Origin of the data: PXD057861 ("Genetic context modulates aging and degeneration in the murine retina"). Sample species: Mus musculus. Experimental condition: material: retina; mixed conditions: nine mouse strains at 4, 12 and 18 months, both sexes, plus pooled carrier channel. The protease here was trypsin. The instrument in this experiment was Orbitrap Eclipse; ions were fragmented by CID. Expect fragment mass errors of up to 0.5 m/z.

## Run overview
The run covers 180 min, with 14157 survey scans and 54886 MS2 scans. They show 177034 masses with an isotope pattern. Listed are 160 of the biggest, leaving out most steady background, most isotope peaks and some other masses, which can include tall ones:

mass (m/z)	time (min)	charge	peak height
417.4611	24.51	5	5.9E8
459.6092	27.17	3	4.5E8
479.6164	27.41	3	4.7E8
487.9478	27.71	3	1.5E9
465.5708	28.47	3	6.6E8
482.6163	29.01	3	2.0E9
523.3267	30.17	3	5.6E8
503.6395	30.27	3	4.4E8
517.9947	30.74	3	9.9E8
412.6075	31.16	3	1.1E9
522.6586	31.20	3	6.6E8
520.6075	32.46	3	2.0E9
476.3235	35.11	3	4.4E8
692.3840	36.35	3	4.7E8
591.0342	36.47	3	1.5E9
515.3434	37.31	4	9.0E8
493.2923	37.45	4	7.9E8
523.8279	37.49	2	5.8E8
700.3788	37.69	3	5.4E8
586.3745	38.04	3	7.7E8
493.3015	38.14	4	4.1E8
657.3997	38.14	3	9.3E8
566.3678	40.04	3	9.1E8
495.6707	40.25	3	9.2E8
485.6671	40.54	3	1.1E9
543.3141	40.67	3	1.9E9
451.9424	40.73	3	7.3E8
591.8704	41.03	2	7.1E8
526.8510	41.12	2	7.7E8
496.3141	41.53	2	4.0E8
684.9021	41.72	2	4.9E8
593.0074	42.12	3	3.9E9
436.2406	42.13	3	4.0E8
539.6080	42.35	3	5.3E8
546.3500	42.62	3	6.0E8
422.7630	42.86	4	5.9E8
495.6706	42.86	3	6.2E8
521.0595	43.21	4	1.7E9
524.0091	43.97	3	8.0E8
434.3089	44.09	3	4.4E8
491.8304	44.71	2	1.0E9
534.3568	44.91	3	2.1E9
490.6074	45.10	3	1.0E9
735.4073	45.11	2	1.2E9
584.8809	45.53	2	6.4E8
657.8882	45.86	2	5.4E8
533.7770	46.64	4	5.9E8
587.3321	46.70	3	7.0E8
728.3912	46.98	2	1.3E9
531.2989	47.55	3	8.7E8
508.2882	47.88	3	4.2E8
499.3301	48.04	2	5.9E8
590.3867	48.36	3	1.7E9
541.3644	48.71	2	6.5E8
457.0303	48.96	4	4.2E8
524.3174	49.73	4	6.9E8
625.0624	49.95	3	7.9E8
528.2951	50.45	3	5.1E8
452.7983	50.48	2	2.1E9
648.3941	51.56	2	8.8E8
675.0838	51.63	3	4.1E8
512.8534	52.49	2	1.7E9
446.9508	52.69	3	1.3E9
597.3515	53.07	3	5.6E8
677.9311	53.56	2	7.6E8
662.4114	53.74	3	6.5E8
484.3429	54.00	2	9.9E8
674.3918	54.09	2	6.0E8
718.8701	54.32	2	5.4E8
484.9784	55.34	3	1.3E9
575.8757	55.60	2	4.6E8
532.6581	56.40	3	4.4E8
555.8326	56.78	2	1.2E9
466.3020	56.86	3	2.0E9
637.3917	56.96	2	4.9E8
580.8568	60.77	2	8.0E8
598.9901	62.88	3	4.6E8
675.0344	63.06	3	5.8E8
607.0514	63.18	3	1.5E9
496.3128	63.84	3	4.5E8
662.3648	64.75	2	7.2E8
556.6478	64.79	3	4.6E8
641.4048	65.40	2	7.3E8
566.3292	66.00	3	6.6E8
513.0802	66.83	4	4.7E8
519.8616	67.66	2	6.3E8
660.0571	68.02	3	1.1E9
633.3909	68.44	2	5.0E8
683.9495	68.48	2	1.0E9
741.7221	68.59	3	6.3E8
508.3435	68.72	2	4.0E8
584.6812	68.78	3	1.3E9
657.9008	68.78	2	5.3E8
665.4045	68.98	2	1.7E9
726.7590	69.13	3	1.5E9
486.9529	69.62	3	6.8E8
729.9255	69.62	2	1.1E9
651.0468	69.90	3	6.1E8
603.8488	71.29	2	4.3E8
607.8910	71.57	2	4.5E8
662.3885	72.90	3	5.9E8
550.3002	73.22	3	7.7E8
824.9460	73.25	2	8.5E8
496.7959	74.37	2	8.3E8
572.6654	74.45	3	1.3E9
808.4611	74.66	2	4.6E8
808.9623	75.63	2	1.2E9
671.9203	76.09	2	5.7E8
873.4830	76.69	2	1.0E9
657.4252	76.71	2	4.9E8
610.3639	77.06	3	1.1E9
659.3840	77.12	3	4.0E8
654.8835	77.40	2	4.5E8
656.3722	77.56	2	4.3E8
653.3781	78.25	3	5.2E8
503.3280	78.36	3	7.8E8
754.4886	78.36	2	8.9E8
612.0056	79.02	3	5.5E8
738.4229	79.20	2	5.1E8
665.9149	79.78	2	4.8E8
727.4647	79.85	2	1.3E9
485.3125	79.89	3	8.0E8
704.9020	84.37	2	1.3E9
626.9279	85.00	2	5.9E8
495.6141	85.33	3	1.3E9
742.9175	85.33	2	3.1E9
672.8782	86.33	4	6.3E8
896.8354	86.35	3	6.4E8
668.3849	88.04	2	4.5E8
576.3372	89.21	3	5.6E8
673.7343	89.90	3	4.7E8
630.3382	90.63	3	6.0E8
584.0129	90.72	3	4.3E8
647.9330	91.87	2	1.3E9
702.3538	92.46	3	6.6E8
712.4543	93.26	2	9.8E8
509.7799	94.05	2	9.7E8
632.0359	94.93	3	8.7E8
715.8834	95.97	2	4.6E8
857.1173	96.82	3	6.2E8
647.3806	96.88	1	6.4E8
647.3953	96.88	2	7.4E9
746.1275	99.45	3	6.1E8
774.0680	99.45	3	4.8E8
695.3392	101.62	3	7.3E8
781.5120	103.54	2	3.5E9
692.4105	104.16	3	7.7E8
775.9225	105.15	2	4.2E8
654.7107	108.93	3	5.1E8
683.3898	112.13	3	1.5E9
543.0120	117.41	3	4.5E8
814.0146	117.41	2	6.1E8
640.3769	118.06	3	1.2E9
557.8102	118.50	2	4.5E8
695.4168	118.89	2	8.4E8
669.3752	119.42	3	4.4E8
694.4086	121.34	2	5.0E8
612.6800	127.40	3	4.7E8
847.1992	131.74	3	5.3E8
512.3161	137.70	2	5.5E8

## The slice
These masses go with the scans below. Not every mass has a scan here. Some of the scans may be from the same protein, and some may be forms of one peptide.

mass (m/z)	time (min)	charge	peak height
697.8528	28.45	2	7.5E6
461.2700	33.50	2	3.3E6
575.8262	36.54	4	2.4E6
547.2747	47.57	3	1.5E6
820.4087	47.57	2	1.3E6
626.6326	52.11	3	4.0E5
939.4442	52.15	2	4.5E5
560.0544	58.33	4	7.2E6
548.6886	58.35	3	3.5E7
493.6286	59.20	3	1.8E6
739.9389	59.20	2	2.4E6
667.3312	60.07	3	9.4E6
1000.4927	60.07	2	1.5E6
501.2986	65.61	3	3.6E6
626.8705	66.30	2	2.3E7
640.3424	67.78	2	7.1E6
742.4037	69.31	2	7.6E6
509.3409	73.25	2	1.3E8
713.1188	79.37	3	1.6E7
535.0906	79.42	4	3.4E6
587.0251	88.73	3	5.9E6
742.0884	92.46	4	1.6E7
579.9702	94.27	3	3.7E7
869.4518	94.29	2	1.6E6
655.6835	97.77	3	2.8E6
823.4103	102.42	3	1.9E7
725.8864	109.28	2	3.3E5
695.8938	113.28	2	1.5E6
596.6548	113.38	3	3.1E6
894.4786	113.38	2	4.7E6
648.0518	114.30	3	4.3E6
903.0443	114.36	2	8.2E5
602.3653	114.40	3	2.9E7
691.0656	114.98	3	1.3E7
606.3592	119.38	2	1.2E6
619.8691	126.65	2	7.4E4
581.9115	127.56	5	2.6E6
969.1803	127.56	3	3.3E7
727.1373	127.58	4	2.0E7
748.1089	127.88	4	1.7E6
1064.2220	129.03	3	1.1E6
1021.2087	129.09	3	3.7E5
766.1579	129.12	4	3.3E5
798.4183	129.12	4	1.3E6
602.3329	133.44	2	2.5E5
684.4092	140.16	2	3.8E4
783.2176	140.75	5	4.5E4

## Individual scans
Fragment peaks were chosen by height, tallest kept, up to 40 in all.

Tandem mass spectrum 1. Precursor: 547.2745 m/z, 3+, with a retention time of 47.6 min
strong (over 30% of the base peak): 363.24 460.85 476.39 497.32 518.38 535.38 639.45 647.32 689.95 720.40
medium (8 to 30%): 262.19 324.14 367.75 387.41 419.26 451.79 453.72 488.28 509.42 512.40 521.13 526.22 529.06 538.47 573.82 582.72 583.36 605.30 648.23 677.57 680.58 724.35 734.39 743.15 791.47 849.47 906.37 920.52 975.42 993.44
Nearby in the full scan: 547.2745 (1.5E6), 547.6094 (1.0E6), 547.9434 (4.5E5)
Peaks accounted for: [(262.19, "y2"), (363.24, "y3"), (476.39, "y4"), (605.30, "y5"), (720.40, "y6"), (849.47, "y7"), (906.37, "y8"), (453.72, "y8^2+"), (993.44, "y9"), (497.32, "y9^2+"), (419.26, "b1"), (647.32, "b3"), (734.39, "b4"), (791.47, "b5"), (920.52, "b6"), (460.85, "b6^2+"), (582.72, "b8^2+"), (639.45, "b9^2+"), (689.95, "b10^2+"), (975.42, "y9-18"), (488.28, "y9-18^2+"), (451.79, "b6-18^2+"), (509.42, "b7-18^2+"), (573.82, "b8-18^2+"), (724.35, "b11-18^2+"), (518.38, "b2 or b7^2+"), (648.23, "b3 13C")]
Top candidate: [TMTpro]-NVESGEDELTSR
How sure: firm, 99%
From: Serine/threonine-protein phosphatase PGAM5, mitochondrial (Pgam5, Q8BX10)

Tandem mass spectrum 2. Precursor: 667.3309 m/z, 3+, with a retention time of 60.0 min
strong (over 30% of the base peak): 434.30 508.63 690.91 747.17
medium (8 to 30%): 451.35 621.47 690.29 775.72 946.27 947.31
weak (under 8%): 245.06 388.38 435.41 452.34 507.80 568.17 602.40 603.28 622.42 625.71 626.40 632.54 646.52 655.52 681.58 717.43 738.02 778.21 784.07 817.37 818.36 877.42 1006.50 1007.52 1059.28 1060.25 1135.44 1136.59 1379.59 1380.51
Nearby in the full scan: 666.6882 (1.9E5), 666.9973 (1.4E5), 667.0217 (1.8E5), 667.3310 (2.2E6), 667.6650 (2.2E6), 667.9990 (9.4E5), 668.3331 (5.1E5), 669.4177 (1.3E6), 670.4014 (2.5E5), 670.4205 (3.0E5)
Peaks accounted for: [(451.35, "y1"), (508.63, "y2"), (621.47, "y3"), (434.30, "b1"), (602.40, "b3"), (717.43, "b4"), (877.42, "b5"), (1006.50, "b6"), (1135.44, "b7"), (568.17, "b7^2+"), (1379.59, "b9"), (690.29, "b9^2+"), (747.17, "b10^2+"), (775.72, "b11^2+"), (738.02, "b10-18^2+"), (435.41, "b1 13C"), (452.34, "y1 13C"), (622.42, "y3 13C"), (1007.52, "b6 13C"), (1380.51, "b9 13C")]
Top candidate: [TMTpro]-EPADC[Carbamidomethyl]EEDELGK[TMTpro]
How sure: firm, 99%
From: Rod cGMP-specific 3',5'-cyclic phosphodiesterase subunit beta (Pde6b, P23440)

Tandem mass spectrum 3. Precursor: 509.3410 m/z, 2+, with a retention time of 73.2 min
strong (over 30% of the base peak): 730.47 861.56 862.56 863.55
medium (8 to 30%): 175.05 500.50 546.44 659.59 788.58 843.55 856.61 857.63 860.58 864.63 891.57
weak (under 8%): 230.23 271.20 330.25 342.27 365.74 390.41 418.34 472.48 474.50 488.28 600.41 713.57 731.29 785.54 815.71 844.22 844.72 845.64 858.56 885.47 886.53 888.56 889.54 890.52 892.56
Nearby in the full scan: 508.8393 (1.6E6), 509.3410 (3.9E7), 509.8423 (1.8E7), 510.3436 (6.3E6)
Peaks accounted for: [(175.05, "y1"), (472.48, "y4"), (600.41, "y6"), (418.34, "b1"), (546.44, "b3"), (659.59, "b4"), (730.47, "b5"), (843.55, "b6"), (271.20, "y2-17"), (342.27, "y3-17"), (390.41, "a1"), (500.50, "prec-18^2+"), (731.29, "b5 13C")]
Top candidate: [TMTpro]-LGALAIR
How sure: fair, 75%
From: Prolyl-tRNA synthetase associated domain-containing protein 1 (Prorsd1, Q9D820), if the peptide is right

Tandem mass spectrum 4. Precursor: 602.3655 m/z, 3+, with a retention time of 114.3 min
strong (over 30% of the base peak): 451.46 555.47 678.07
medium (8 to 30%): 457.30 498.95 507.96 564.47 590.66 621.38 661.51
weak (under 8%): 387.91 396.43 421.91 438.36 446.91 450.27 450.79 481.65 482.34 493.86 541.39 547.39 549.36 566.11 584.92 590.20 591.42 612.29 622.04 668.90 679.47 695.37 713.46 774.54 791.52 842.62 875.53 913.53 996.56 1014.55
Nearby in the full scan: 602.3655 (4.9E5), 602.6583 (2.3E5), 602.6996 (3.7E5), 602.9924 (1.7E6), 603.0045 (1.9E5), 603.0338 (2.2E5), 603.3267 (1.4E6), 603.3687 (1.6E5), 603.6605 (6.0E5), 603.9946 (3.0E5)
Peaks accounted for: [(451.46, "y1"), (446.91, "y5^2+"), (482.34, "y6^2+"), (695.37, "b3"), (842.62, "b4"), (913.53, "b5"), (457.30, "b5^2+"), (1014.55, "b6"), (507.96, "b6^2+"), (621.38, "b8^2+"), (678.07, "b9^2+"), (661.51, "y3-17"), (774.54, "y4-17"), (875.53, "y5-17"), (996.56, "b6-18"), (498.95, "b6-18^2+"), (555.47, "b7-18^2+"), (564.47, "y2 or b7^2+")]
Top candidate: [TMTpro]-YLNFATLNLK[TMTpro]
How sure: firm, 99%
From: Rod cGMP-specific 3',5'-cyclic phosphodiesterase subunit beta (Pde6b, P23440)

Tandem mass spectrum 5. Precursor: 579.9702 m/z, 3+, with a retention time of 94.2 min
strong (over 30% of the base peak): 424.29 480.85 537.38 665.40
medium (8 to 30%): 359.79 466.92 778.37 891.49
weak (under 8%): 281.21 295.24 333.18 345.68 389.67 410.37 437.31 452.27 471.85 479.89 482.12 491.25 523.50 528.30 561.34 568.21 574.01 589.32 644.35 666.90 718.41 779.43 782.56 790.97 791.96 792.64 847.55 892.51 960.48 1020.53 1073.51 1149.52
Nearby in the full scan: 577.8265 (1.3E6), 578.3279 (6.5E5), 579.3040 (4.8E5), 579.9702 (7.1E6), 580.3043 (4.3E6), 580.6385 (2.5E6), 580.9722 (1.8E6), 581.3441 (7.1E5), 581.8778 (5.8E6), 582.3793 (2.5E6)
Peaks accounted for: [(568.21, "y4"), (665.40, "y5"), (333.18, "y5^2+"), (778.37, "y6"), (891.49, "y7"), (1020.53, "y8"), (1149.52, "y9"), (452.27, "b1"), (589.32, "b2"), (295.24, "b2^2+"), (718.41, "b3"), (359.79, "b3^2+"), (847.55, "b4"), (960.48, "b5"), (480.85, "b5^2+"), (1073.51, "b6"), (537.38, "b6^2+"), (782.56, "b10^2+"), (528.30, "b6-18^2+"), (424.29, "a1"), (561.34, "a2"), (779.43, "y6 13C"), (892.51, "y7 13C")]
Top candidate: [TMTpro]-FHEEILPMFDR
How sure: firm, 99%
From: Rod cGMP-specific 3',5'-cyclic phosphodiesterase subunit beta (Pde6b, P23440)

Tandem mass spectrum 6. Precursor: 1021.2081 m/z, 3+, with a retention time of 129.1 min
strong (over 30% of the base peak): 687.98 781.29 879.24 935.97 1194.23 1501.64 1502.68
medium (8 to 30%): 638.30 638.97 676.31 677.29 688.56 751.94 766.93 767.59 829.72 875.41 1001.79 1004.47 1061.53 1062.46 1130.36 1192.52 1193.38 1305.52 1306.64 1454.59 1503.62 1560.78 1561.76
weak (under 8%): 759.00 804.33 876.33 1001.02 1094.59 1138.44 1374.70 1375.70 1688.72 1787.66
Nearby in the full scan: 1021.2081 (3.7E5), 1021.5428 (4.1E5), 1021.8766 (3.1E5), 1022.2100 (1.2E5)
Peaks accounted for: [(676.31, "y6"), (804.33, "y7"), (875.41, "y8"), (1004.47, "y9"), (1061.53, "y10"), (1192.52, "y11"), (1305.52, "y12"), (1501.64, "y14"), (638.30, "b5^2+"), (1374.70, "b6"), (687.98, "b6^2+"), (1560.78, "b7"), (781.29, "b7^2+"), (829.72, "b8^2+"), (879.24, "b9^2+"), (935.97, "b10^2+"), (1001.02, "b11^2+"), (1094.59, "b13^2+"), (677.29, "y6 13C"), (876.33, "y8 13C"), (1062.46, "y10 13C"), (1193.38, "y11 13C"), (1306.64, "y12 13C"), (1375.70, "b6 13C"), (1502.68, "y14 13C")]
Top candidate: [TMTpro]-K[TMTpro]EFFDVWPVLMGEAQPYSGPR
How sure: firm, 99%
From: Rod cGMP-specific 3',5'-cyclic phosphodiesterase subunit beta (Pde6b, P23440)

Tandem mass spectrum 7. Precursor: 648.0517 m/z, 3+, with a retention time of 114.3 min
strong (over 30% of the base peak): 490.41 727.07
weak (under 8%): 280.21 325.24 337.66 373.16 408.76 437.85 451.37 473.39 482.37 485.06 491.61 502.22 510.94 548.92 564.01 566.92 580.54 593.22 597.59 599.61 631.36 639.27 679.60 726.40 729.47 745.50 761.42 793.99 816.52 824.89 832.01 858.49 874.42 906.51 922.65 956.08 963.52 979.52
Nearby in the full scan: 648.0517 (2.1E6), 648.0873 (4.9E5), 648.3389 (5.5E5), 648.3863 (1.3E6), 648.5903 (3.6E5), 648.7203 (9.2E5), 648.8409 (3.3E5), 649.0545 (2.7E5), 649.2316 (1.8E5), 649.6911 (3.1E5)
Peaks accounted for: [(280.21, "y2"), (922.65, "y5"), (979.52, "y6"), (564.01, "y7^2+"), (745.50, "b5"), (816.52, "b6"), (408.76, "b6^2+"), (482.37, "b7^2+"), (510.94, "b8^2+"), (832.01, "b11^2+"), (727.07, "y11^2+ or b9^2+")]
Top candidate: [TMTpro]-ANLAAAFGK[TMTpro]PINF
How sure: firm, 99%
From: Dihydrolipoyl dehydrogenase, mitochondrial (Dld, O08749)

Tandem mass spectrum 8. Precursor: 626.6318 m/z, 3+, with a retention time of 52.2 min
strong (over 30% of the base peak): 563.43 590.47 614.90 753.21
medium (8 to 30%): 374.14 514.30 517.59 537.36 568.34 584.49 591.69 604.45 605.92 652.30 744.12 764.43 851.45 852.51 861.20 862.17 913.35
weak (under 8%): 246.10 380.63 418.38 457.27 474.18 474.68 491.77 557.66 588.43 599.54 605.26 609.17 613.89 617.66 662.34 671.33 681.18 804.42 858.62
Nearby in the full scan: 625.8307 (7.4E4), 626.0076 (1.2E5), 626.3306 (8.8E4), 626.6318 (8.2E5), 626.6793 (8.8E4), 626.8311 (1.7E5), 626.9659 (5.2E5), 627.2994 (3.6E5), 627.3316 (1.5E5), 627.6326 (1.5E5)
Peaks accounted for: [(246.10, "y2"), (374.14, "y3"), (537.36, "y4"), (652.30, "y5"), (913.35, "y7"), (457.27, "y7^2+"), (514.30, "y8^2+"), (557.66, "y9^2+"), (681.18, "y11^2+"), (418.38, "b1"), (517.59, "b2"), (604.45, "b3"), (764.43, "b4"), (851.45, "b5"), (563.43, "b7^2+"), (613.89, "b8^2+"), (671.33, "b9^2+"), (852.51, "b12^2+"), (662.34, "b9-18^2+"), (744.12, "b10-18^2+"), (753.21, "y6 or b10^2+")]
Top candidate: [TMTpro]-LVSC[Carbamidomethyl]SNC[Carbamidomethyl]TDYQAR
How sure: firm, 99%
From: Serine--tRNA ligase, cytoplasmic (Sars1, P26638)

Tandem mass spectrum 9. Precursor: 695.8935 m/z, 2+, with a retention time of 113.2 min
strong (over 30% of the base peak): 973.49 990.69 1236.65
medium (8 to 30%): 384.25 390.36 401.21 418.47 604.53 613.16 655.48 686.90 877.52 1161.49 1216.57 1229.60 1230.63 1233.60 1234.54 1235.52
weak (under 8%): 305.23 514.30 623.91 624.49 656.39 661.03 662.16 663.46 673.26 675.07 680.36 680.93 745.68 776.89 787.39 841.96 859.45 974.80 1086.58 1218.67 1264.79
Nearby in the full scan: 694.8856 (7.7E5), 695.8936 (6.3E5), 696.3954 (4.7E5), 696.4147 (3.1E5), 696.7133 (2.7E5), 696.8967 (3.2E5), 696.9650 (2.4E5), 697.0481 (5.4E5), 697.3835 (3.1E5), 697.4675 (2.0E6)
Peaks accounted for: [(401.21, "y3"), (514.30, "y4"), (787.39, "y6"), (973.49, "y7"), (418.47, "b1"), (604.53, "b2"), (877.52, "b4"), (990.69, "b5"), (1216.57, "b7"), (384.25, "y3-17"), (673.26, "b3-18"), (859.45, "b4-18"), (390.36, "a1"), (663.46, "a3"), (686.90, "prec-18^2+")]
Top candidate: [TMTpro]-IWSWIPER
How sure: firm, 99%
From: TBC1 domain family member 24 (Tbc1d24, Q3UUG6)

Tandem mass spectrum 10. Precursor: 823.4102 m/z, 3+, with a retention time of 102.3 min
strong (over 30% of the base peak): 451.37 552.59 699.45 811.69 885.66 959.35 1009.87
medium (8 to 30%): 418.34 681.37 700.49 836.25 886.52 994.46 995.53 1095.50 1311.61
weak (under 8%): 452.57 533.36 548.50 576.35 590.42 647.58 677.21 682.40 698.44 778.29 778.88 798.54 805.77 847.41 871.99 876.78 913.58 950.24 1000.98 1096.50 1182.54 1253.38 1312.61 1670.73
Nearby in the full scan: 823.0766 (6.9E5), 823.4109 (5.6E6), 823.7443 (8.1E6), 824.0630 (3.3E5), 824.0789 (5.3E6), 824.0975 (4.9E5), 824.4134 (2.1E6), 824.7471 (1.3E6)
Peaks accounted for: [(451.37, "y1"), (552.59, "y2"), (699.45, "y3"), (798.54, "y4"), (913.58, "y5"), (811.69, "y11^2+"), (418.34, "b1"), (533.36, "b2"), (590.42, "b3"), (847.41, "b5"), (994.46, "b6"), (1095.50, "b7"), (1182.54, "b8"), (1311.61, "b9"), (778.29, "b11^2+"), (1670.73, "b12"), (836.25, "b12^2+"), (885.66, "b13^2+"), (959.35, "b14^2+"), (1009.87, "b15^2+"), (681.37, "y3-18"), (700.49, "y3 13C"), (995.53, "b6 13C"), (1096.50, "b7 13C"), (1312.61, "b9 13C")]
Top candidate: [TMTpro]-LDGPC[Carbamidomethyl]FTSEDEDVFTK[TMTpro]
How sure: firm, 99%
From: Rod cGMP-specific 3',5'-cyclic phosphodiesterase subunit beta (Pde6b, P23440)

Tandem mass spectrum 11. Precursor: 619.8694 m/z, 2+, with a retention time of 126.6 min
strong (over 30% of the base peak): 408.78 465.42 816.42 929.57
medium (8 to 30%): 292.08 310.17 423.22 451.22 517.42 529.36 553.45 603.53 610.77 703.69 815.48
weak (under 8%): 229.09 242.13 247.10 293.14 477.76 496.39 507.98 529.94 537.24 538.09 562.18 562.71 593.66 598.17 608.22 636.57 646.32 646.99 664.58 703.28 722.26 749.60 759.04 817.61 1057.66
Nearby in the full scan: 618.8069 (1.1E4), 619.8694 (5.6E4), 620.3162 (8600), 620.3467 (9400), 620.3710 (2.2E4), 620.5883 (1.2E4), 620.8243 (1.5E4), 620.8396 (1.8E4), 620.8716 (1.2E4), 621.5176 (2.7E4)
Peaks accounted for: [(310.17, "y2"), (423.22, "y3"), (722.26, "y6"), (517.42, "b2"), (646.32, "b3"), (703.69, "b4"), (816.42, "b5"), (929.57, "b6"), (1057.66, "b7"), (292.08, "y2-18"), (610.77, "prec-18^2+"), (817.61, "b5 13C")]
Top candidate: [TMTpro]-LVEGLLQY
How sure: firm, 99%
From: Aspartate--tRNA ligase, mitochondrial (Dars2, Q8BIP0)

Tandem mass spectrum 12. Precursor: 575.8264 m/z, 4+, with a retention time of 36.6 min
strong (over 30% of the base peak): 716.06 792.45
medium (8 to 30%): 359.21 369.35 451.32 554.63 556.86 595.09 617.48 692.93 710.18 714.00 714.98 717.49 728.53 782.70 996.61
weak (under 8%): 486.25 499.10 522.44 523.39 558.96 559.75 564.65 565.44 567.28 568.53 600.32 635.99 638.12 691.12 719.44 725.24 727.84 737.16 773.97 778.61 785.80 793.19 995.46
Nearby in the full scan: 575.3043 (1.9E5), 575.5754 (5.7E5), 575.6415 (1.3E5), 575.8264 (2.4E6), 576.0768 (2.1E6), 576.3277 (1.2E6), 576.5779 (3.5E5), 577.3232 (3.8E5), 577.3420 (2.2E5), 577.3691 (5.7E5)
Peaks accounted for: [(451.32, "y1"), (717.49, "y3"), (359.21, "y3^2+"), (595.09, "y8^2+"), (782.70, "y11^2+"), (369.35, "b1^2+"), (556.86, "b4^2+"), (600.32, "b5^2+"), (635.99, "b6^2+"), (692.93, "b7^2+"), (728.53, "b8^2+"), (792.45, "b9^2+"), (617.48, "b11^3+")]
Top candidate: [TMTpro]-K[TMTpro]PYDSANAQHEK[TMTpro]
How sure: firm, 99%
From: ELMO domain-containing protein 2 (Elmod2, Q8BGF6)

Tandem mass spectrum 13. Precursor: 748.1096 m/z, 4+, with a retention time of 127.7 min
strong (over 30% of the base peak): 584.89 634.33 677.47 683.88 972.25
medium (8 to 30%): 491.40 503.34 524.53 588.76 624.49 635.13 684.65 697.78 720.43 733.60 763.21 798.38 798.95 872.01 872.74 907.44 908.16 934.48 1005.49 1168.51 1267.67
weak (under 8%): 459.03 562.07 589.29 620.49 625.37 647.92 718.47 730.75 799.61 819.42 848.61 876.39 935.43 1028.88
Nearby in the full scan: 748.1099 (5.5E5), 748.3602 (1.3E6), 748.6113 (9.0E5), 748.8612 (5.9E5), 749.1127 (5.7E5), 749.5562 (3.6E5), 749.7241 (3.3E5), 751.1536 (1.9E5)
Peaks accounted for: [(562.07, "y9^2+"), (647.92, "y11^2+"), (763.21, "y13^2+"), (798.38, "y14^2+"), (872.01, "y15^2+"), (907.44, "y16^2+"), (972.25, "y17^2+"), (1028.88, "y18^2+"), (718.47, "b3"), (819.42, "b4"), (624.49, "b8^2+"), (848.61, "b12^2+"), (1168.51, "b18^2+"), (697.78, "y12^2+ or b9^2+"), (934.48, "b5 or b14^2+")]
Top candidate: [TMTpro]-SYYTDLEAFAMVTAGLC[Carbamidomethyl]HDIDHR
How sure: firm, 99%
From: Rod cGMP-specific 3',5'-cyclic phosphodiesterase subunit beta (Pde6b, P23440)

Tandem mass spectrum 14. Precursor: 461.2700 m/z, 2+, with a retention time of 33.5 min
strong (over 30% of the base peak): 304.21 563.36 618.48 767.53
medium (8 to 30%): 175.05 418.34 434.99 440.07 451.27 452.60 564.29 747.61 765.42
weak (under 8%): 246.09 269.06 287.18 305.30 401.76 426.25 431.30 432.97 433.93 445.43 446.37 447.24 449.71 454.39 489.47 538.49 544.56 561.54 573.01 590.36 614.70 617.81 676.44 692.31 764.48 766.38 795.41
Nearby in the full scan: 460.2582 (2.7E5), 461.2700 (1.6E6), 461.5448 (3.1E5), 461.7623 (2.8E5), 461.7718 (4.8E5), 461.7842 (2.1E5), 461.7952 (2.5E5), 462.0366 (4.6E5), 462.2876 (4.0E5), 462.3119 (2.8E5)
Peaks accounted for: nothing assigned
Top candidate: no reliable match

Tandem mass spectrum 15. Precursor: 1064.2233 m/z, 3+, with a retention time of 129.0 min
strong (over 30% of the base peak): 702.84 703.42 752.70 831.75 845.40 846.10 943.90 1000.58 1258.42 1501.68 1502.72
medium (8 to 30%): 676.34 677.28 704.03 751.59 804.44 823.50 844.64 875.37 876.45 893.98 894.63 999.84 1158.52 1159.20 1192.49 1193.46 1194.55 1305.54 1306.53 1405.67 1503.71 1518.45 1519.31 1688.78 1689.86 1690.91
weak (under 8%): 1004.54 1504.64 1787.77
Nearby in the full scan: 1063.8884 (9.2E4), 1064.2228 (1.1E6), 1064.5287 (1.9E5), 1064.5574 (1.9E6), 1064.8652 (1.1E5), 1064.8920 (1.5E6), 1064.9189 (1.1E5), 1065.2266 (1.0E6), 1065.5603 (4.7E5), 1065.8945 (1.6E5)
Compared with scan 6, this peptide measures about 129.05 Da heavier. The peaks in common include scan 6's y6, y7, y8, y9, y11, y12 and y14. Shifted by that mass, divided by the ion's charge: scan 6's b6^2+ to 752.70 (b7^2+ here), b7 to 1689.86 (b8 here), b7^2+ to 845.40 (b8^2+ here), b9^2+ to 943.90 (b10^2+ here).
Peaks accounted for: [(676.34, "y6"), (804.44, "y7"), (875.37, "y8"), (1004.54, "y9"), (1192.49, "y11"), (1305.54, "y12"), (1501.68, "y14"), (751.59, "y14^2+"), (844.64, "y15^2+"), (752.70, "b7^2+"), (1689.86, "b8"), (845.40, "b8^2+"), (943.90, "b10^2+"), (999.84, "b11^2+"), (1158.52, "b14^2+"), (1194.55, "b15^2+"), (1258.42, "b16^2+"), (702.84, "y13^2+ or b6^2+"), (893.98, "y16^2+ or b9^2+"), (677.28, "y6 13C"), (876.45, "y8 13C"), (1193.46, "y11 13C"), (1306.53, "y12 13C"), (1502.72, "y14 13C"), (1690.91, "b8 13C")]
Top candidate: [TMTpro]-EK[TMTpro]EFFDVWPVLMGEAQPYSGPR
How sure: firm, 99%
From: Rod cGMP-specific 3',5'-cyclic phosphodiesterase subunit beta (Pde6b, P23440)

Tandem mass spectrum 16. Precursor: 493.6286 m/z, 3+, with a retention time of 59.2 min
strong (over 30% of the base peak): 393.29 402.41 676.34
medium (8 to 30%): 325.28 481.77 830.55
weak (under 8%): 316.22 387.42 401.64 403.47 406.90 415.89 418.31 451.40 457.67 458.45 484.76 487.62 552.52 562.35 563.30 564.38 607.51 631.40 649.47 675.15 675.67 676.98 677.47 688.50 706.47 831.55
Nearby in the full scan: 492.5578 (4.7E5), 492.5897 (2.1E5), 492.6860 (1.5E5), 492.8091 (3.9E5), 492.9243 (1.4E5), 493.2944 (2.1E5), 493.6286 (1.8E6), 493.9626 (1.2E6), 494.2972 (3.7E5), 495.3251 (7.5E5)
Peaks accounted for: [(451.40, "y1"), (649.47, "y3"), (325.28, "y3^2+"), (706.47, "y4"), (402.41, "y5^2+"), (676.34, "b3"), (387.42, "b4^2+"), (830.55, "b5"), (415.89, "b5^2+"), (688.50, "y4-18"), (393.29, "y5-18^2+"), (406.90, "b5-18^2+"), (831.55, "b5 13C")]
Top candidate: [TMTpro]-EELPGPTK[TMTpro]
How sure: firm, 99%
From: Rod cGMP-specific 3',5'-cyclic phosphodiesterase subunit beta (Pde6b, P23440)

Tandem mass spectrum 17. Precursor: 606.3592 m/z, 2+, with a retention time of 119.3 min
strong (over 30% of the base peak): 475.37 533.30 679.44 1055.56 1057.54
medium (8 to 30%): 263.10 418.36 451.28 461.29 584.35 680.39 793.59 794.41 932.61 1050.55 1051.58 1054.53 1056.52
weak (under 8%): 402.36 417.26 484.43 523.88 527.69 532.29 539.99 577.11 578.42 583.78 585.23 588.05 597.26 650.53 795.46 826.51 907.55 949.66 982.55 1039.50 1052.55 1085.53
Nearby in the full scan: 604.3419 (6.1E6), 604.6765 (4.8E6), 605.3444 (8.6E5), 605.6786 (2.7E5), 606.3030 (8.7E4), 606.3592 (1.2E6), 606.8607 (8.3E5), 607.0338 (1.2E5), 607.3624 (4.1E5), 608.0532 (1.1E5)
Peaks accounted for: [(263.10, "y2"), (532.29, "y4"), (679.44, "y5"), (794.41, "y6"), (418.36, "b1"), (533.30, "b2"), (680.39, "b3"), (793.59, "b4"), (949.66, "b5"), (475.37, "b5^2+"), (523.88, "b6^2+"), (402.36, "y3-17"), (932.61, "b5-17"), (795.46, "y6 13C")]
Top candidate: [TMTpro]-LDFLRPF
How sure: firm, 99%
From: Proteasome subunit beta type-7 (Psmb7, P70195)

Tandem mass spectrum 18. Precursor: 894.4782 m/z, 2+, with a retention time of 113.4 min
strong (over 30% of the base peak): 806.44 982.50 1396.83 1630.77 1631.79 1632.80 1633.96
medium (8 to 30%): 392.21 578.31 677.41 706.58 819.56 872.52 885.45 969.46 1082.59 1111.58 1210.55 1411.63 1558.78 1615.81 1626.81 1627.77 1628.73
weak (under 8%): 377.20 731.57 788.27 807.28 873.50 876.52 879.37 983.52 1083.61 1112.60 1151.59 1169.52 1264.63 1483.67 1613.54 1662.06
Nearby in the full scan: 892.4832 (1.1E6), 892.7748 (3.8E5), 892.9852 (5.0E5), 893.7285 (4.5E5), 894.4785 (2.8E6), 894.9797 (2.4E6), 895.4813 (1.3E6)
Peaks accounted for: [(377.20, "y3"), (819.56, "y7"), (982.50, "y8"), (1111.58, "y9"), (1210.55, "y10"), (1396.83, "y11"), (392.21, "b1"), (578.31, "b2"), (677.41, "b3"), (806.44, "b4"), (969.46, "b5"), (1082.59, "b6"), (1169.52, "b7"), (1411.63, "b9"), (1151.59, "b7-18"), (1264.63, "b8-18"), (885.45, "prec-18^2+"), (807.28, "b4 13C"), (983.52, "y8 13C"), (1083.61, "b6 13C"), (1112.60, "y9 13C")]
Top candidate: [TMTpro]-SWVEYLSLETTR
How sure: firm, 99%
From: Rod cGMP-specific 3',5'-cyclic phosphodiesterase subunit beta (Pde6b, P23440)

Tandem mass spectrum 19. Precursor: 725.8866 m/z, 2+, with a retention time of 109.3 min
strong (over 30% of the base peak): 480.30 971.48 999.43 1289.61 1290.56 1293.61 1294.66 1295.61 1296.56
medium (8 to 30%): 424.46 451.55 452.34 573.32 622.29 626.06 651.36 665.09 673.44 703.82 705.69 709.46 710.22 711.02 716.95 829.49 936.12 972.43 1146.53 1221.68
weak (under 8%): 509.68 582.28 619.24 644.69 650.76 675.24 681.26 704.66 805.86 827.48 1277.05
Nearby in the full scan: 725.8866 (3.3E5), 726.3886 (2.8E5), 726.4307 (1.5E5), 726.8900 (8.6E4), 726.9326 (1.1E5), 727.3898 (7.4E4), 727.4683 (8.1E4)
Peaks accounted for: [(480.30, "y4"), (829.49, "y7"), (999.43, "y9"), (452.34, "b1"), (622.29, "b3"), (709.46, "b4"), (971.48, "b6"), (424.46, "a1"), (716.95, "prec-18^2+"), (972.43, "b6 13C")]
Top candidate: [TMTpro]-FGISFDTFGR
How sure: firm, 99%
From: Methionine--tRNA ligase, cytoplasmic (Mars1, Q68FL6)

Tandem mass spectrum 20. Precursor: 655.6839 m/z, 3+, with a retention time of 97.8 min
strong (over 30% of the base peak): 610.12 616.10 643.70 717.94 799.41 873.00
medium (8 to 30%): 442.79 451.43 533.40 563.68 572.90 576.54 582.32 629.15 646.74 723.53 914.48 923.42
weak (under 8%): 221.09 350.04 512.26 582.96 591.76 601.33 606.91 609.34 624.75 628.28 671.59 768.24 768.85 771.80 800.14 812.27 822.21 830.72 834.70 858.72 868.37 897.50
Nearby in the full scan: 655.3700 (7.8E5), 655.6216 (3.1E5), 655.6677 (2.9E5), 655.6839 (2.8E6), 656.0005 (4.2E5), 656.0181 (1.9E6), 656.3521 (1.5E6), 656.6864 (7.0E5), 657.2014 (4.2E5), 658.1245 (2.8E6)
Peaks accounted for: [(221.09, "y2"), (512.26, "b6^2+"), (576.54, "b7^2+"), (717.94, "b9^2+"), (799.41, "b10^2+"), (533.40, "b10^3+"), (873.00, "b11^2+"), (582.32, "b11^3+"), (923.42, "b12^2+"), (914.48, "b12-18^2+"), (616.10, "b12^3+ or b8-18^2+")]
Top candidate: [TMTpro]-AIHFIHQPWYFTT
How sure: firm, 99%
From: Retinaldehyde-binding protein 1 (Rlbp1, Q9Z275)

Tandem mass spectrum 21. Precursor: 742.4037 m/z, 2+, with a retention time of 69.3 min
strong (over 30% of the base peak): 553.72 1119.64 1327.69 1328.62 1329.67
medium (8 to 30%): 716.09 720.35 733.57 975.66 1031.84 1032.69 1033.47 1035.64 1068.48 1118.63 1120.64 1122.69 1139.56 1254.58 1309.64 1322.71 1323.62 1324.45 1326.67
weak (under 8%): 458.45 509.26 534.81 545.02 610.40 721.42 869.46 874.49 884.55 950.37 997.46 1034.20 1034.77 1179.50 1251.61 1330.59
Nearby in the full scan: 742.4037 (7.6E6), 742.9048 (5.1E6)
Peaks accounted for: [(874.49, "y8"), (975.66, "y9"), (1122.69, "y10"), (509.26, "b2"), (610.40, "b3"), (869.46, "b5"), (997.46, "b6"), (1068.48, "b7"), (1139.56, "b8"), (1309.64, "b10"), (1179.50, "b9-17"), (733.57, "prec-18^2+")]
Top candidate: [TMTpro]-GFTMQQAAGLR
How sure: firm, 99%
From: Retinaldehyde-binding protein 1 (Rlbp1, Q9Z275)

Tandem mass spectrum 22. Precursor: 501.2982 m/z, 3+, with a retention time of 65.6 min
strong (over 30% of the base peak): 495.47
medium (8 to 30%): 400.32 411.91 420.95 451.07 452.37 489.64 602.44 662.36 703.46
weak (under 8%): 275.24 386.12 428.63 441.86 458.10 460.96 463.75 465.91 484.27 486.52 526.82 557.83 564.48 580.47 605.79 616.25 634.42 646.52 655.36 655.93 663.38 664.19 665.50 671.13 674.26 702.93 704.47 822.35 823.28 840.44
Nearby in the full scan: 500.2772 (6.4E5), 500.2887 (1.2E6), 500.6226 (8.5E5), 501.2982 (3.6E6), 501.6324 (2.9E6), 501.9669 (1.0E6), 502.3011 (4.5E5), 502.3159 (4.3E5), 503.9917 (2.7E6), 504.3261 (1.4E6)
Peaks accounted for: [(602.44, "y5"), (703.46, "y6"), (840.44, "y7"), (420.95, "y7^2+"), (452.37, "b1"), (662.36, "b3"), (400.32, "b4^2+"), (451.07, "b5^2+"), (564.48, "b7^2+"), (411.91, "y7-18^2+"), (441.86, "b5-18^2+"), (634.42, "a3"), (495.47, "prec-18^3+"), (663.38, "b3 13C"), (704.47, "y6 13C")]
Top candidate: [TMTpro]-FPLHTINTVR
How sure: firm, 99%
From: Mitochondrial Rho GTPase 2 (Rhot2, Q8JZN7)

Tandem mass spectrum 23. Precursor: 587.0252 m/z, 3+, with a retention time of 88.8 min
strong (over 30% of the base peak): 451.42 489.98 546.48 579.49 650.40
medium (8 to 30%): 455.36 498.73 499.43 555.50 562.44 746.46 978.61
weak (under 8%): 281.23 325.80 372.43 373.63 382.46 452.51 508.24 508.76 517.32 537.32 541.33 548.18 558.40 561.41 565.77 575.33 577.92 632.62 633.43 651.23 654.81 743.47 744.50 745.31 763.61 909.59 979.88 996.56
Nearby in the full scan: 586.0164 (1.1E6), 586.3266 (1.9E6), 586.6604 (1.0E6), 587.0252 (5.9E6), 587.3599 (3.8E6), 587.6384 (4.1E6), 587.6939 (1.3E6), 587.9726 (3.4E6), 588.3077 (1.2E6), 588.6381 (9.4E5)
Peaks accounted for: nothing assigned
Top candidate: no confident match

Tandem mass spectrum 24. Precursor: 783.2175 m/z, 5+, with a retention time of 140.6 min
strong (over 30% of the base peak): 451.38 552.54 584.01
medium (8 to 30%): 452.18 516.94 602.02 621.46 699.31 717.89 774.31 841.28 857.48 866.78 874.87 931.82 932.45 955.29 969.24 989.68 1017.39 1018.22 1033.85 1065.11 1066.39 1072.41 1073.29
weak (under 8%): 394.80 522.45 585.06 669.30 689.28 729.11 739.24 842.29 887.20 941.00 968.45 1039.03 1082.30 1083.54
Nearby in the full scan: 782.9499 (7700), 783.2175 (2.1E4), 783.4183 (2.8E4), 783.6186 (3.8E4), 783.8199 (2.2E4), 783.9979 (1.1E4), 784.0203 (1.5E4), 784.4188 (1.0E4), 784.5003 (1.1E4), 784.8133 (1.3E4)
Against scan 10, the neutral mass is about 1443.84 Da heavier. The peaks in common include scan 10's y1, y2 and y3.
Peaks accounted for: [(451.38, "y1"), (552.54, "y2"), (699.31, "y3"), (968.45, "y14^2+"), (689.28, "b4"), (602.02, "b9^2+"), (1066.39, "b15^2+")]
Top candidate: [TMTpro]-DVVAVIMAVNK[TMTpro]LDGPC[Carbamidomethyl]FTSEDEDVFTK[TMTpro]
How sure: good, 90%
From: Rod cGMP-specific 3',5'-cyclic phosphodiesterase subunit beta (Pde6b, P23440)

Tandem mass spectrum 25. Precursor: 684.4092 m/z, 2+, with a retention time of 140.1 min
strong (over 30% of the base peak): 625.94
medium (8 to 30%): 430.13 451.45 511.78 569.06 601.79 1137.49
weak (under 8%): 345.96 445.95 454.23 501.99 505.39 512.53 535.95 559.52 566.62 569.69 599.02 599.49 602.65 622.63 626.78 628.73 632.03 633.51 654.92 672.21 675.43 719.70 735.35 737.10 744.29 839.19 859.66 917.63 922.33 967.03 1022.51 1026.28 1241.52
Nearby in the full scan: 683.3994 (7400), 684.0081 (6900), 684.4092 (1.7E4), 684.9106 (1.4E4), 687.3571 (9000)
Peaks accounted for: [(633.51, "b4"), (859.66, "b6"), (1022.51, "b7"), (1137.49, "b8")]
Top candidate: [TMTpro]-ATGVLLYDLV
How sure: good, 90%
From: Glutamine--tRNA ligase (Qars1, Q8BML9)

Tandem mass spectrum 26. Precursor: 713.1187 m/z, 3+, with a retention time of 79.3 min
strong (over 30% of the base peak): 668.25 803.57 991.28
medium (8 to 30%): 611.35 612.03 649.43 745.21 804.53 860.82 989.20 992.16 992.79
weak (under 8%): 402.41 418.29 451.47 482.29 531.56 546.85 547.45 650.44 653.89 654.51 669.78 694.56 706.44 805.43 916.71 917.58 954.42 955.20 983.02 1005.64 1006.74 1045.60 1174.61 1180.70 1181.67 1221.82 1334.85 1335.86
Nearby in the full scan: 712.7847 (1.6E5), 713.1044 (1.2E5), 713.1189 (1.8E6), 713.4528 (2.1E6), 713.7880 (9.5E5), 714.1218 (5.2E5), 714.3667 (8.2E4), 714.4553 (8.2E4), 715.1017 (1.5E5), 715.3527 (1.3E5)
Relative to scan 16, the neutral mass is about 658.47 Da heavier. Recurring here: that scan's y1, y3, y4 and y5^2+. Shifted by that mass, divided by the ion's charge: scan 16's b3 to 1334.85 (b6 here), b5^2+ to 745.21 (b8^2+ here).
Peaks accounted for: [(451.47, "y1"), (649.43, "y3"), (706.44, "y4"), (803.57, "y5"), (402.41, "y5^2+"), (916.71, "y6"), (1045.60, "y7"), (1174.61, "y8"), (860.82, "y10^2+"), (418.29, "b1"), (482.29, "b3^2+"), (546.85, "b4^2+"), (1221.82, "b5"), (611.35, "b5^2+"), (1334.85, "b6"), (668.25, "b6^2+"), (745.21, "b8^2+"), (650.44, "y3 13C"), (804.53, "y5 13C"), (1335.86, "b6 13C")]
Top candidate: [TMTpro]-ILK[TMTpro]EELPGPTK[TMTpro]
How sure: firm, 99%
From: Rod cGMP-specific 3',5'-cyclic phosphodiesterase subunit beta (Pde6b, P23440)

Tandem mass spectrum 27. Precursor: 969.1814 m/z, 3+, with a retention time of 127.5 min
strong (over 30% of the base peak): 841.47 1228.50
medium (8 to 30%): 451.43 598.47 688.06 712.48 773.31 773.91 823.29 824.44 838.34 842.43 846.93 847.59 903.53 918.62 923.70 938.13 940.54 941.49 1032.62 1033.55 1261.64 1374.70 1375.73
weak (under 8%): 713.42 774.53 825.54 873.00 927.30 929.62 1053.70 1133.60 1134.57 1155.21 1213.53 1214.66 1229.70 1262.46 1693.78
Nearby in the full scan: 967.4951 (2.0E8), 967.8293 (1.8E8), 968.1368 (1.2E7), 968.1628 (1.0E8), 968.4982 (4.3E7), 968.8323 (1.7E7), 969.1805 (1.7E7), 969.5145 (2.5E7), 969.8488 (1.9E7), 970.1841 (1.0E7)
Peaks accounted for: [(451.43, "y1"), (598.47, "y2"), (712.48, "y3"), (841.47, "y4"), (940.54, "y5"), (1053.70, "y6"), (1213.53, "y7"), (823.29, "y11^2+"), (774.53, "b4"), (903.53, "b5"), (1032.62, "b6"), (1133.60, "b7"), (1261.64, "b8"), (1374.70, "b9"), (688.06, "b9^2+"), (773.31, "b11^2+"), (846.93, "b12^2+"), (927.30, "b13^2+"), (1228.50, "b18^2+"), (824.44, "y4-17"), (713.42, "y3 13C"), (825.54, "y4-17 13C"), (842.43, "y4 13C"), (941.49, "y5 13C"), (1214.66, "y7 13C"), (1262.46, "b8 13C"), (1375.73, "b9 13C")]
Top candidate: [TMTpro]-LLENEETQINGFC[Carbamidomethyl]IVENFK[TMTpro]
How sure: firm, 99%
From: Retinaldehyde-binding protein 1 (Rlbp1, Q9Z275)

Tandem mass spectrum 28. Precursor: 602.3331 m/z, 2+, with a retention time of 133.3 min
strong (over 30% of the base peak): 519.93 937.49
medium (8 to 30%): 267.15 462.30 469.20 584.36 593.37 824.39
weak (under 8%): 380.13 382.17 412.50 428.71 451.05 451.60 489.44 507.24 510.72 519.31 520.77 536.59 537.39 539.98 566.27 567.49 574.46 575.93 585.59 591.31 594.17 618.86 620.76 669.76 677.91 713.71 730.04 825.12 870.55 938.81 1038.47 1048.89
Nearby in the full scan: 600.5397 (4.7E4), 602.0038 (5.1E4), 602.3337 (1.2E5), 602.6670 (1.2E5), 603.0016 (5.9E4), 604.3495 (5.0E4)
Peaks accounted for: [(267.15, "y2"), (380.13, "y3"), (584.36, "y5"), (507.24, "b2"), (824.39, "b5"), (937.49, "b6"), (1038.47, "b7"), (593.37, "prec-18^2+")]
Top candidate: [TMTpro]-SDLGFITF
How sure: firm, 99%
From: Signal peptidase complex subunit 3 (Spcs3, Q6ZWQ7) (or a close relative)

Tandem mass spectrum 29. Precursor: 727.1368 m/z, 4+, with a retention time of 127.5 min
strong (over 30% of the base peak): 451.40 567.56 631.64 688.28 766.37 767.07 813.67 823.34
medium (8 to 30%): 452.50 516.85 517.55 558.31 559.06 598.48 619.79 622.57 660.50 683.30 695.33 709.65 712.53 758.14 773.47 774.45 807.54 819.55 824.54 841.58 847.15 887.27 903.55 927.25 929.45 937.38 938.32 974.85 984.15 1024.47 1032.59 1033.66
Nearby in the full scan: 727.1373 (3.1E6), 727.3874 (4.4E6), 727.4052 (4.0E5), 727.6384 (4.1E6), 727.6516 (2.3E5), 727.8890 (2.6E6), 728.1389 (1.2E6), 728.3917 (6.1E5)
Same neutral mass as scan 27, at another charge and at about the same time. Recurring here: that scan's b11^2+, b12^2+, b13^2+, y1, y2, y3, y4 and y11^2+.
Peaks accounted for: [(451.40, "y1"), (598.48, "y2"), (712.53, "y3"), (841.58, "y4"), (709.65, "y9^2+"), (766.37, "y10^2+"), (823.34, "y11^2+"), (887.27, "y12^2+"), (660.50, "b3"), (774.45, "b4"), (903.55, "b5"), (1032.59, "b6"), (567.56, "b7^2+"), (631.64, "b8^2+"), (688.28, "b9^2+"), (773.47, "b11^2+"), (847.15, "b12^2+"), (927.25, "b13^2+"), (452.50, "y1 13C")]
Top candidate: [TMTpro]-LLENEETQINGFC[Carbamidomethyl]IVENFK[TMTpro]
How sure: firm, 99%
From: Retinaldehyde-binding protein 1 (Rlbp1, Q9Z275)

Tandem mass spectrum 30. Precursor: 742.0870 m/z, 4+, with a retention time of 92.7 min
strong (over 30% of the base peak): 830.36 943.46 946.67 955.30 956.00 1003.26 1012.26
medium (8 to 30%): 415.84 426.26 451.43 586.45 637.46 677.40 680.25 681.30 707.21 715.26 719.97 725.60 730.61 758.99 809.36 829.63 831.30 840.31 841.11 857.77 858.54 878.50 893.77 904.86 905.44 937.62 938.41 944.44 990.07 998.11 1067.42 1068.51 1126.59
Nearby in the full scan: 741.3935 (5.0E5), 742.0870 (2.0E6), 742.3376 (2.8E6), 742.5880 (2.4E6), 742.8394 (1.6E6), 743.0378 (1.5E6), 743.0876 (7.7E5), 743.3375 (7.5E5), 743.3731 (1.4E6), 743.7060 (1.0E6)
Peaks accounted for: [(426.26, "y4"), (715.26, "y6"), (830.36, "y7"), (415.84, "y7^2+"), (943.46, "y8"), (725.60, "y12^2+"), (857.77, "y14^2+"), (893.77, "y15^2+"), (719.97, "y18^3+"), (680.25, "b3"), (809.36, "b4"), (1067.42, "b6"), (758.99, "b10^2+"), (840.31, "b11^2+"), (904.86, "b12^2+"), (955.30, "b13^2+"), (1012.26, "b14^2+"), (946.67, "b13-18^2+"), (1003.26, "b14-18^2+"), (831.30, "y7 13C"), (944.44, "y8 13C")]
Top candidate: [TMTpro]-MEDEEELAHQYETIIDEC[Carbamidomethyl]GHGR
How sure: firm, 99%
From: Synaptic vesicle glycoprotein 2B (Sv2b, Q8BG39)

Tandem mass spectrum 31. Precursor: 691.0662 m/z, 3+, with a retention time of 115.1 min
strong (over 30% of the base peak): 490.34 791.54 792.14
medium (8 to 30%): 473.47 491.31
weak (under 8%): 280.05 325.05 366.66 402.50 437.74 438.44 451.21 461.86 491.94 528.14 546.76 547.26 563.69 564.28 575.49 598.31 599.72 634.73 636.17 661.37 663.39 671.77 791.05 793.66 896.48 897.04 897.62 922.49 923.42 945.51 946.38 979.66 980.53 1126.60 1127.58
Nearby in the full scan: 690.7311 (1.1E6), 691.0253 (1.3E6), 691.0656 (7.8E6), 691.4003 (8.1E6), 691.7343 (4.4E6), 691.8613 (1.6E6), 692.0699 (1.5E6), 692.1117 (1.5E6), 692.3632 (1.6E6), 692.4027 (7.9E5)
Compared with scan 7, the neutral mass is about 129.04 Da heavier. The peaks in common include scan 7's y2, y5, y6 and y7^2+. Shifted by that mass, divided by the ion's charge: that scan's b6 to 945.51 (b7 here), b6^2+ to 473.47 (b7^2+ here), b7^2+ to 546.76 (b8^2+ here), b8^2+ to 575.49 (b9^2+ here), b11^2+ to 896.48 (b12^2+ here).
Peaks accounted for: [(280.05, "y2"), (922.49, "y5"), (979.66, "y6"), (1126.60, "y7"), (564.28, "y7^2+"), (945.51, "b7"), (473.47, "b7^2+"), (546.76, "b8^2+"), (575.49, "b9^2+"), (791.54, "b10^2+"), (896.48, "b12^2+"), (490.34, "y4 or y6^2+"), (946.38, "b7 13C"), (980.53, "y6 13C"), (1127.58, "y7 13C")]
Top candidate: [TMTpro]-EANLAAAFGK[TMTpro]PINF
How sure: firm, 99%
From: Dihydrolipoyl dehydrogenase, mitochondrial (Dld, O08749)

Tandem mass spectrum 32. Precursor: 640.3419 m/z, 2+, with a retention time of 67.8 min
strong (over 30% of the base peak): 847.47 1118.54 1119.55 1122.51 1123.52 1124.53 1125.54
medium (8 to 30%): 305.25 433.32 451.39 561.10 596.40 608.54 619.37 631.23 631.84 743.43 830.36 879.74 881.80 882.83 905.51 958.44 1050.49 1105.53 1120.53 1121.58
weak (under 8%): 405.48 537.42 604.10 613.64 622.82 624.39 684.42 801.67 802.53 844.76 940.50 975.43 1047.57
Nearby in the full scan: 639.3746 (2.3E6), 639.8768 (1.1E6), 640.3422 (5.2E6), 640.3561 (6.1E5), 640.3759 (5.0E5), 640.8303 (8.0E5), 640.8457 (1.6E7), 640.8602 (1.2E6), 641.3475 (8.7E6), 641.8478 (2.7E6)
Peaks accounted for: [(537.42, "y4"), (684.42, "y5"), (847.47, "y6"), (433.32, "b1"), (596.40, "b2"), (743.43, "b3"), (958.44, "b5"), (1105.53, "b6"), (305.25, "y2-17"), (940.50, "b5-18"), (405.48, "a1"), (802.53, "a4"), (830.36, "b4 or y6-17"), (631.23, "prec-18^2+")]
Top candidate: [TMTpro]-QYFSQFR
How sure: firm, 99%
From: Cytoglobin (Cygb, Q9CX80)

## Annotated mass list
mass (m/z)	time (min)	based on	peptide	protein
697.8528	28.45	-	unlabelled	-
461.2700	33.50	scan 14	unlabelled	-
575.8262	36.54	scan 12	[TMTpro]-K[TMTpro]PYDSANAQHEK[TMTpro]	Elmod2
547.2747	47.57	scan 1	[TMTpro]-NVESGEDELTSR	Pgam5
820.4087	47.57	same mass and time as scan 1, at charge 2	[TMTpro]-NVESGEDELTSR	Pgam5
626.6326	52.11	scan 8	[TMTpro]-LVSC[Carbamidomethyl]SNC[Carbamidomethyl]TDYQAR	Sars1
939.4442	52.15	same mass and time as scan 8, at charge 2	[TMTpro]-LVSC[Carbamidomethyl]SNC[Carbamidomethyl]TDYQAR	Sars1
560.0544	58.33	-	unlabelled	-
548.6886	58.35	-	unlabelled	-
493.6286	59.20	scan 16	[TMTpro]-EELPGPTK[TMTpro]	Pde6b
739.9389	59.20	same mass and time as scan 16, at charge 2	[TMTpro]-EELPGPTK[TMTpro]	Pde6b
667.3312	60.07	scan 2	[TMTpro]-EPADC[Carbamidomethyl]EEDELGK[TMTpro]	Pde6b
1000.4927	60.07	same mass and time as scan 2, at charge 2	[TMTpro]-EPADC[Carbamidomethyl]EEDELGK[TMTpro]	Pde6b
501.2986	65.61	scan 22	[TMTpro]-FPLHTINTVR	Rhot2
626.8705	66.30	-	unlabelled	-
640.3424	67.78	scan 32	[TMTpro]-QYFSQFR	Cygb
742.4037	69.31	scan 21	[TMTpro]-GFTMQQAAGLR	Rlbp1
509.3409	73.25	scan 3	[TMTpro]-LGALAIR (uncertain)	Prorsd1, if the peptide is right
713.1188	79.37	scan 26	[TMTpro]-ILK[TMTpro]EELPGPTK[TMTpro]	Pde6b
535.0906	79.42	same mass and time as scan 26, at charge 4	[TMTpro]-ILK[TMTpro]EELPGPTK[TMTpro]	Pde6b
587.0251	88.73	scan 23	unlabelled	-
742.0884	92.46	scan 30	[TMTpro]-MEDEEELAHQYETIIDEC[Carbamidomethyl]GHGR	Sv2b
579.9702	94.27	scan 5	[TMTpro]-FHEEILPMFDR	Pde6b
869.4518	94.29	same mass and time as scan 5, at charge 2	[TMTpro]-FHEEILPMFDR	Pde6b
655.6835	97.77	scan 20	[TMTpro]-AIHFIHQPWYFTT	Rlbp1
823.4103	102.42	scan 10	[TMTpro]-LDGPC[Carbamidomethyl]FTSEDEDVFTK[TMTpro]	Pde6b
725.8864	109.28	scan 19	[TMTpro]-FGISFDTFGR	Mars1
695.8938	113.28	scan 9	[TMTpro]-IWSWIPER	Tbc1d24
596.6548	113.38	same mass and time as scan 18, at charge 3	[TMTpro]-SWVEYLSLETTR	Pde6b
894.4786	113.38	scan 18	[TMTpro]-SWVEYLSLETTR	Pde6b
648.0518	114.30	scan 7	[TMTpro]-ANLAAAFGK[TMTpro]PINF	Dld
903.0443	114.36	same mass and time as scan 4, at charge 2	[TMTpro]-YLNFATLNLK[TMTpro]	Pde6b
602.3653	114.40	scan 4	[TMTpro]-YLNFATLNLK[TMTpro]	Pde6b
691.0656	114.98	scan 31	[TMTpro]-EANLAAAFGK[TMTpro]PINF	Dld
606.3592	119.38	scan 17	[TMTpro]-LDFLRPF	Psmb7
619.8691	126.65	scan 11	[TMTpro]-LVEGLLQY	Dars2
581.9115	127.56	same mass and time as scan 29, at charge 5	[TMTpro]-LLENEETQINGFC[Carbamidomethyl]IVENFK[TMTpro]	Rlbp1
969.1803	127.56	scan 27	[TMTpro]-LLENEETQINGFC[Carbamidomethyl]IVENFK[TMTpro]	Rlbp1
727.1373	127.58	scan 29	[TMTpro]-LLENEETQINGFC[Carbamidomethyl]IVENFK[TMTpro]	Rlbp1
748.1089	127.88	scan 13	[TMTpro]-SYYTDLEAFAMVTAGLC[Carbamidomethyl]HDIDHR	Pde6b
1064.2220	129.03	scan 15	[TMTpro]-EK[TMTpro]EFFDVWPVLMGEAQPYSGPR	Pde6b
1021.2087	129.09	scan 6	[TMTpro]-K[TMTpro]EFFDVWPVLMGEAQPYSGPR	Pde6b
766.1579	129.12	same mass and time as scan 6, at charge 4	[TMTpro]-K[TMTpro]EFFDVWPVLMGEAQPYSGPR	Pde6b
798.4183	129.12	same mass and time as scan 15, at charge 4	[TMTpro]-EK[TMTpro]EFFDVWPVLMGEAQPYSGPR	Pde6b
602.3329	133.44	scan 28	[TMTpro]-SDLGFITF	Spcs3 (or a close relative)
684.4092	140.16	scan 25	[TMTpro]-ATGVLLYDLV	Qars1
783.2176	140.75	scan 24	[TMTpro]-DVVAVIMAVNK[TMTpro]LDGPC[Carbamidomethyl]FTSEDEDVFTK[TMTpro]	Pde6b

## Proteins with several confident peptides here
- Scans 2, 4, 5, 6, 10, 13, 15, 16, 18, 24 and 26: 11 peptides of Rod cGMP-specific 3',5'-cyclic phosphodiesterase subunit beta (Pde6b, P23440). These scans cover residues 185-221, 283-304, 476-498, 580-602, 694-705 and 789-799 of its 856 residues.
- Scans 7 and 31: 2 peptides of Dihydrolipoyl dehydrogenase, mitochondrial (Dld, O08749). These scans cover residues 496-509 of its 509 residues.
- Scans 20, 21, 27 and 29: 3 peptides of Retinaldehyde-binding protein 1 (Rlbp1, Q9Z275). These scans cover residues 187-216 and 237-249 of its 317 residues.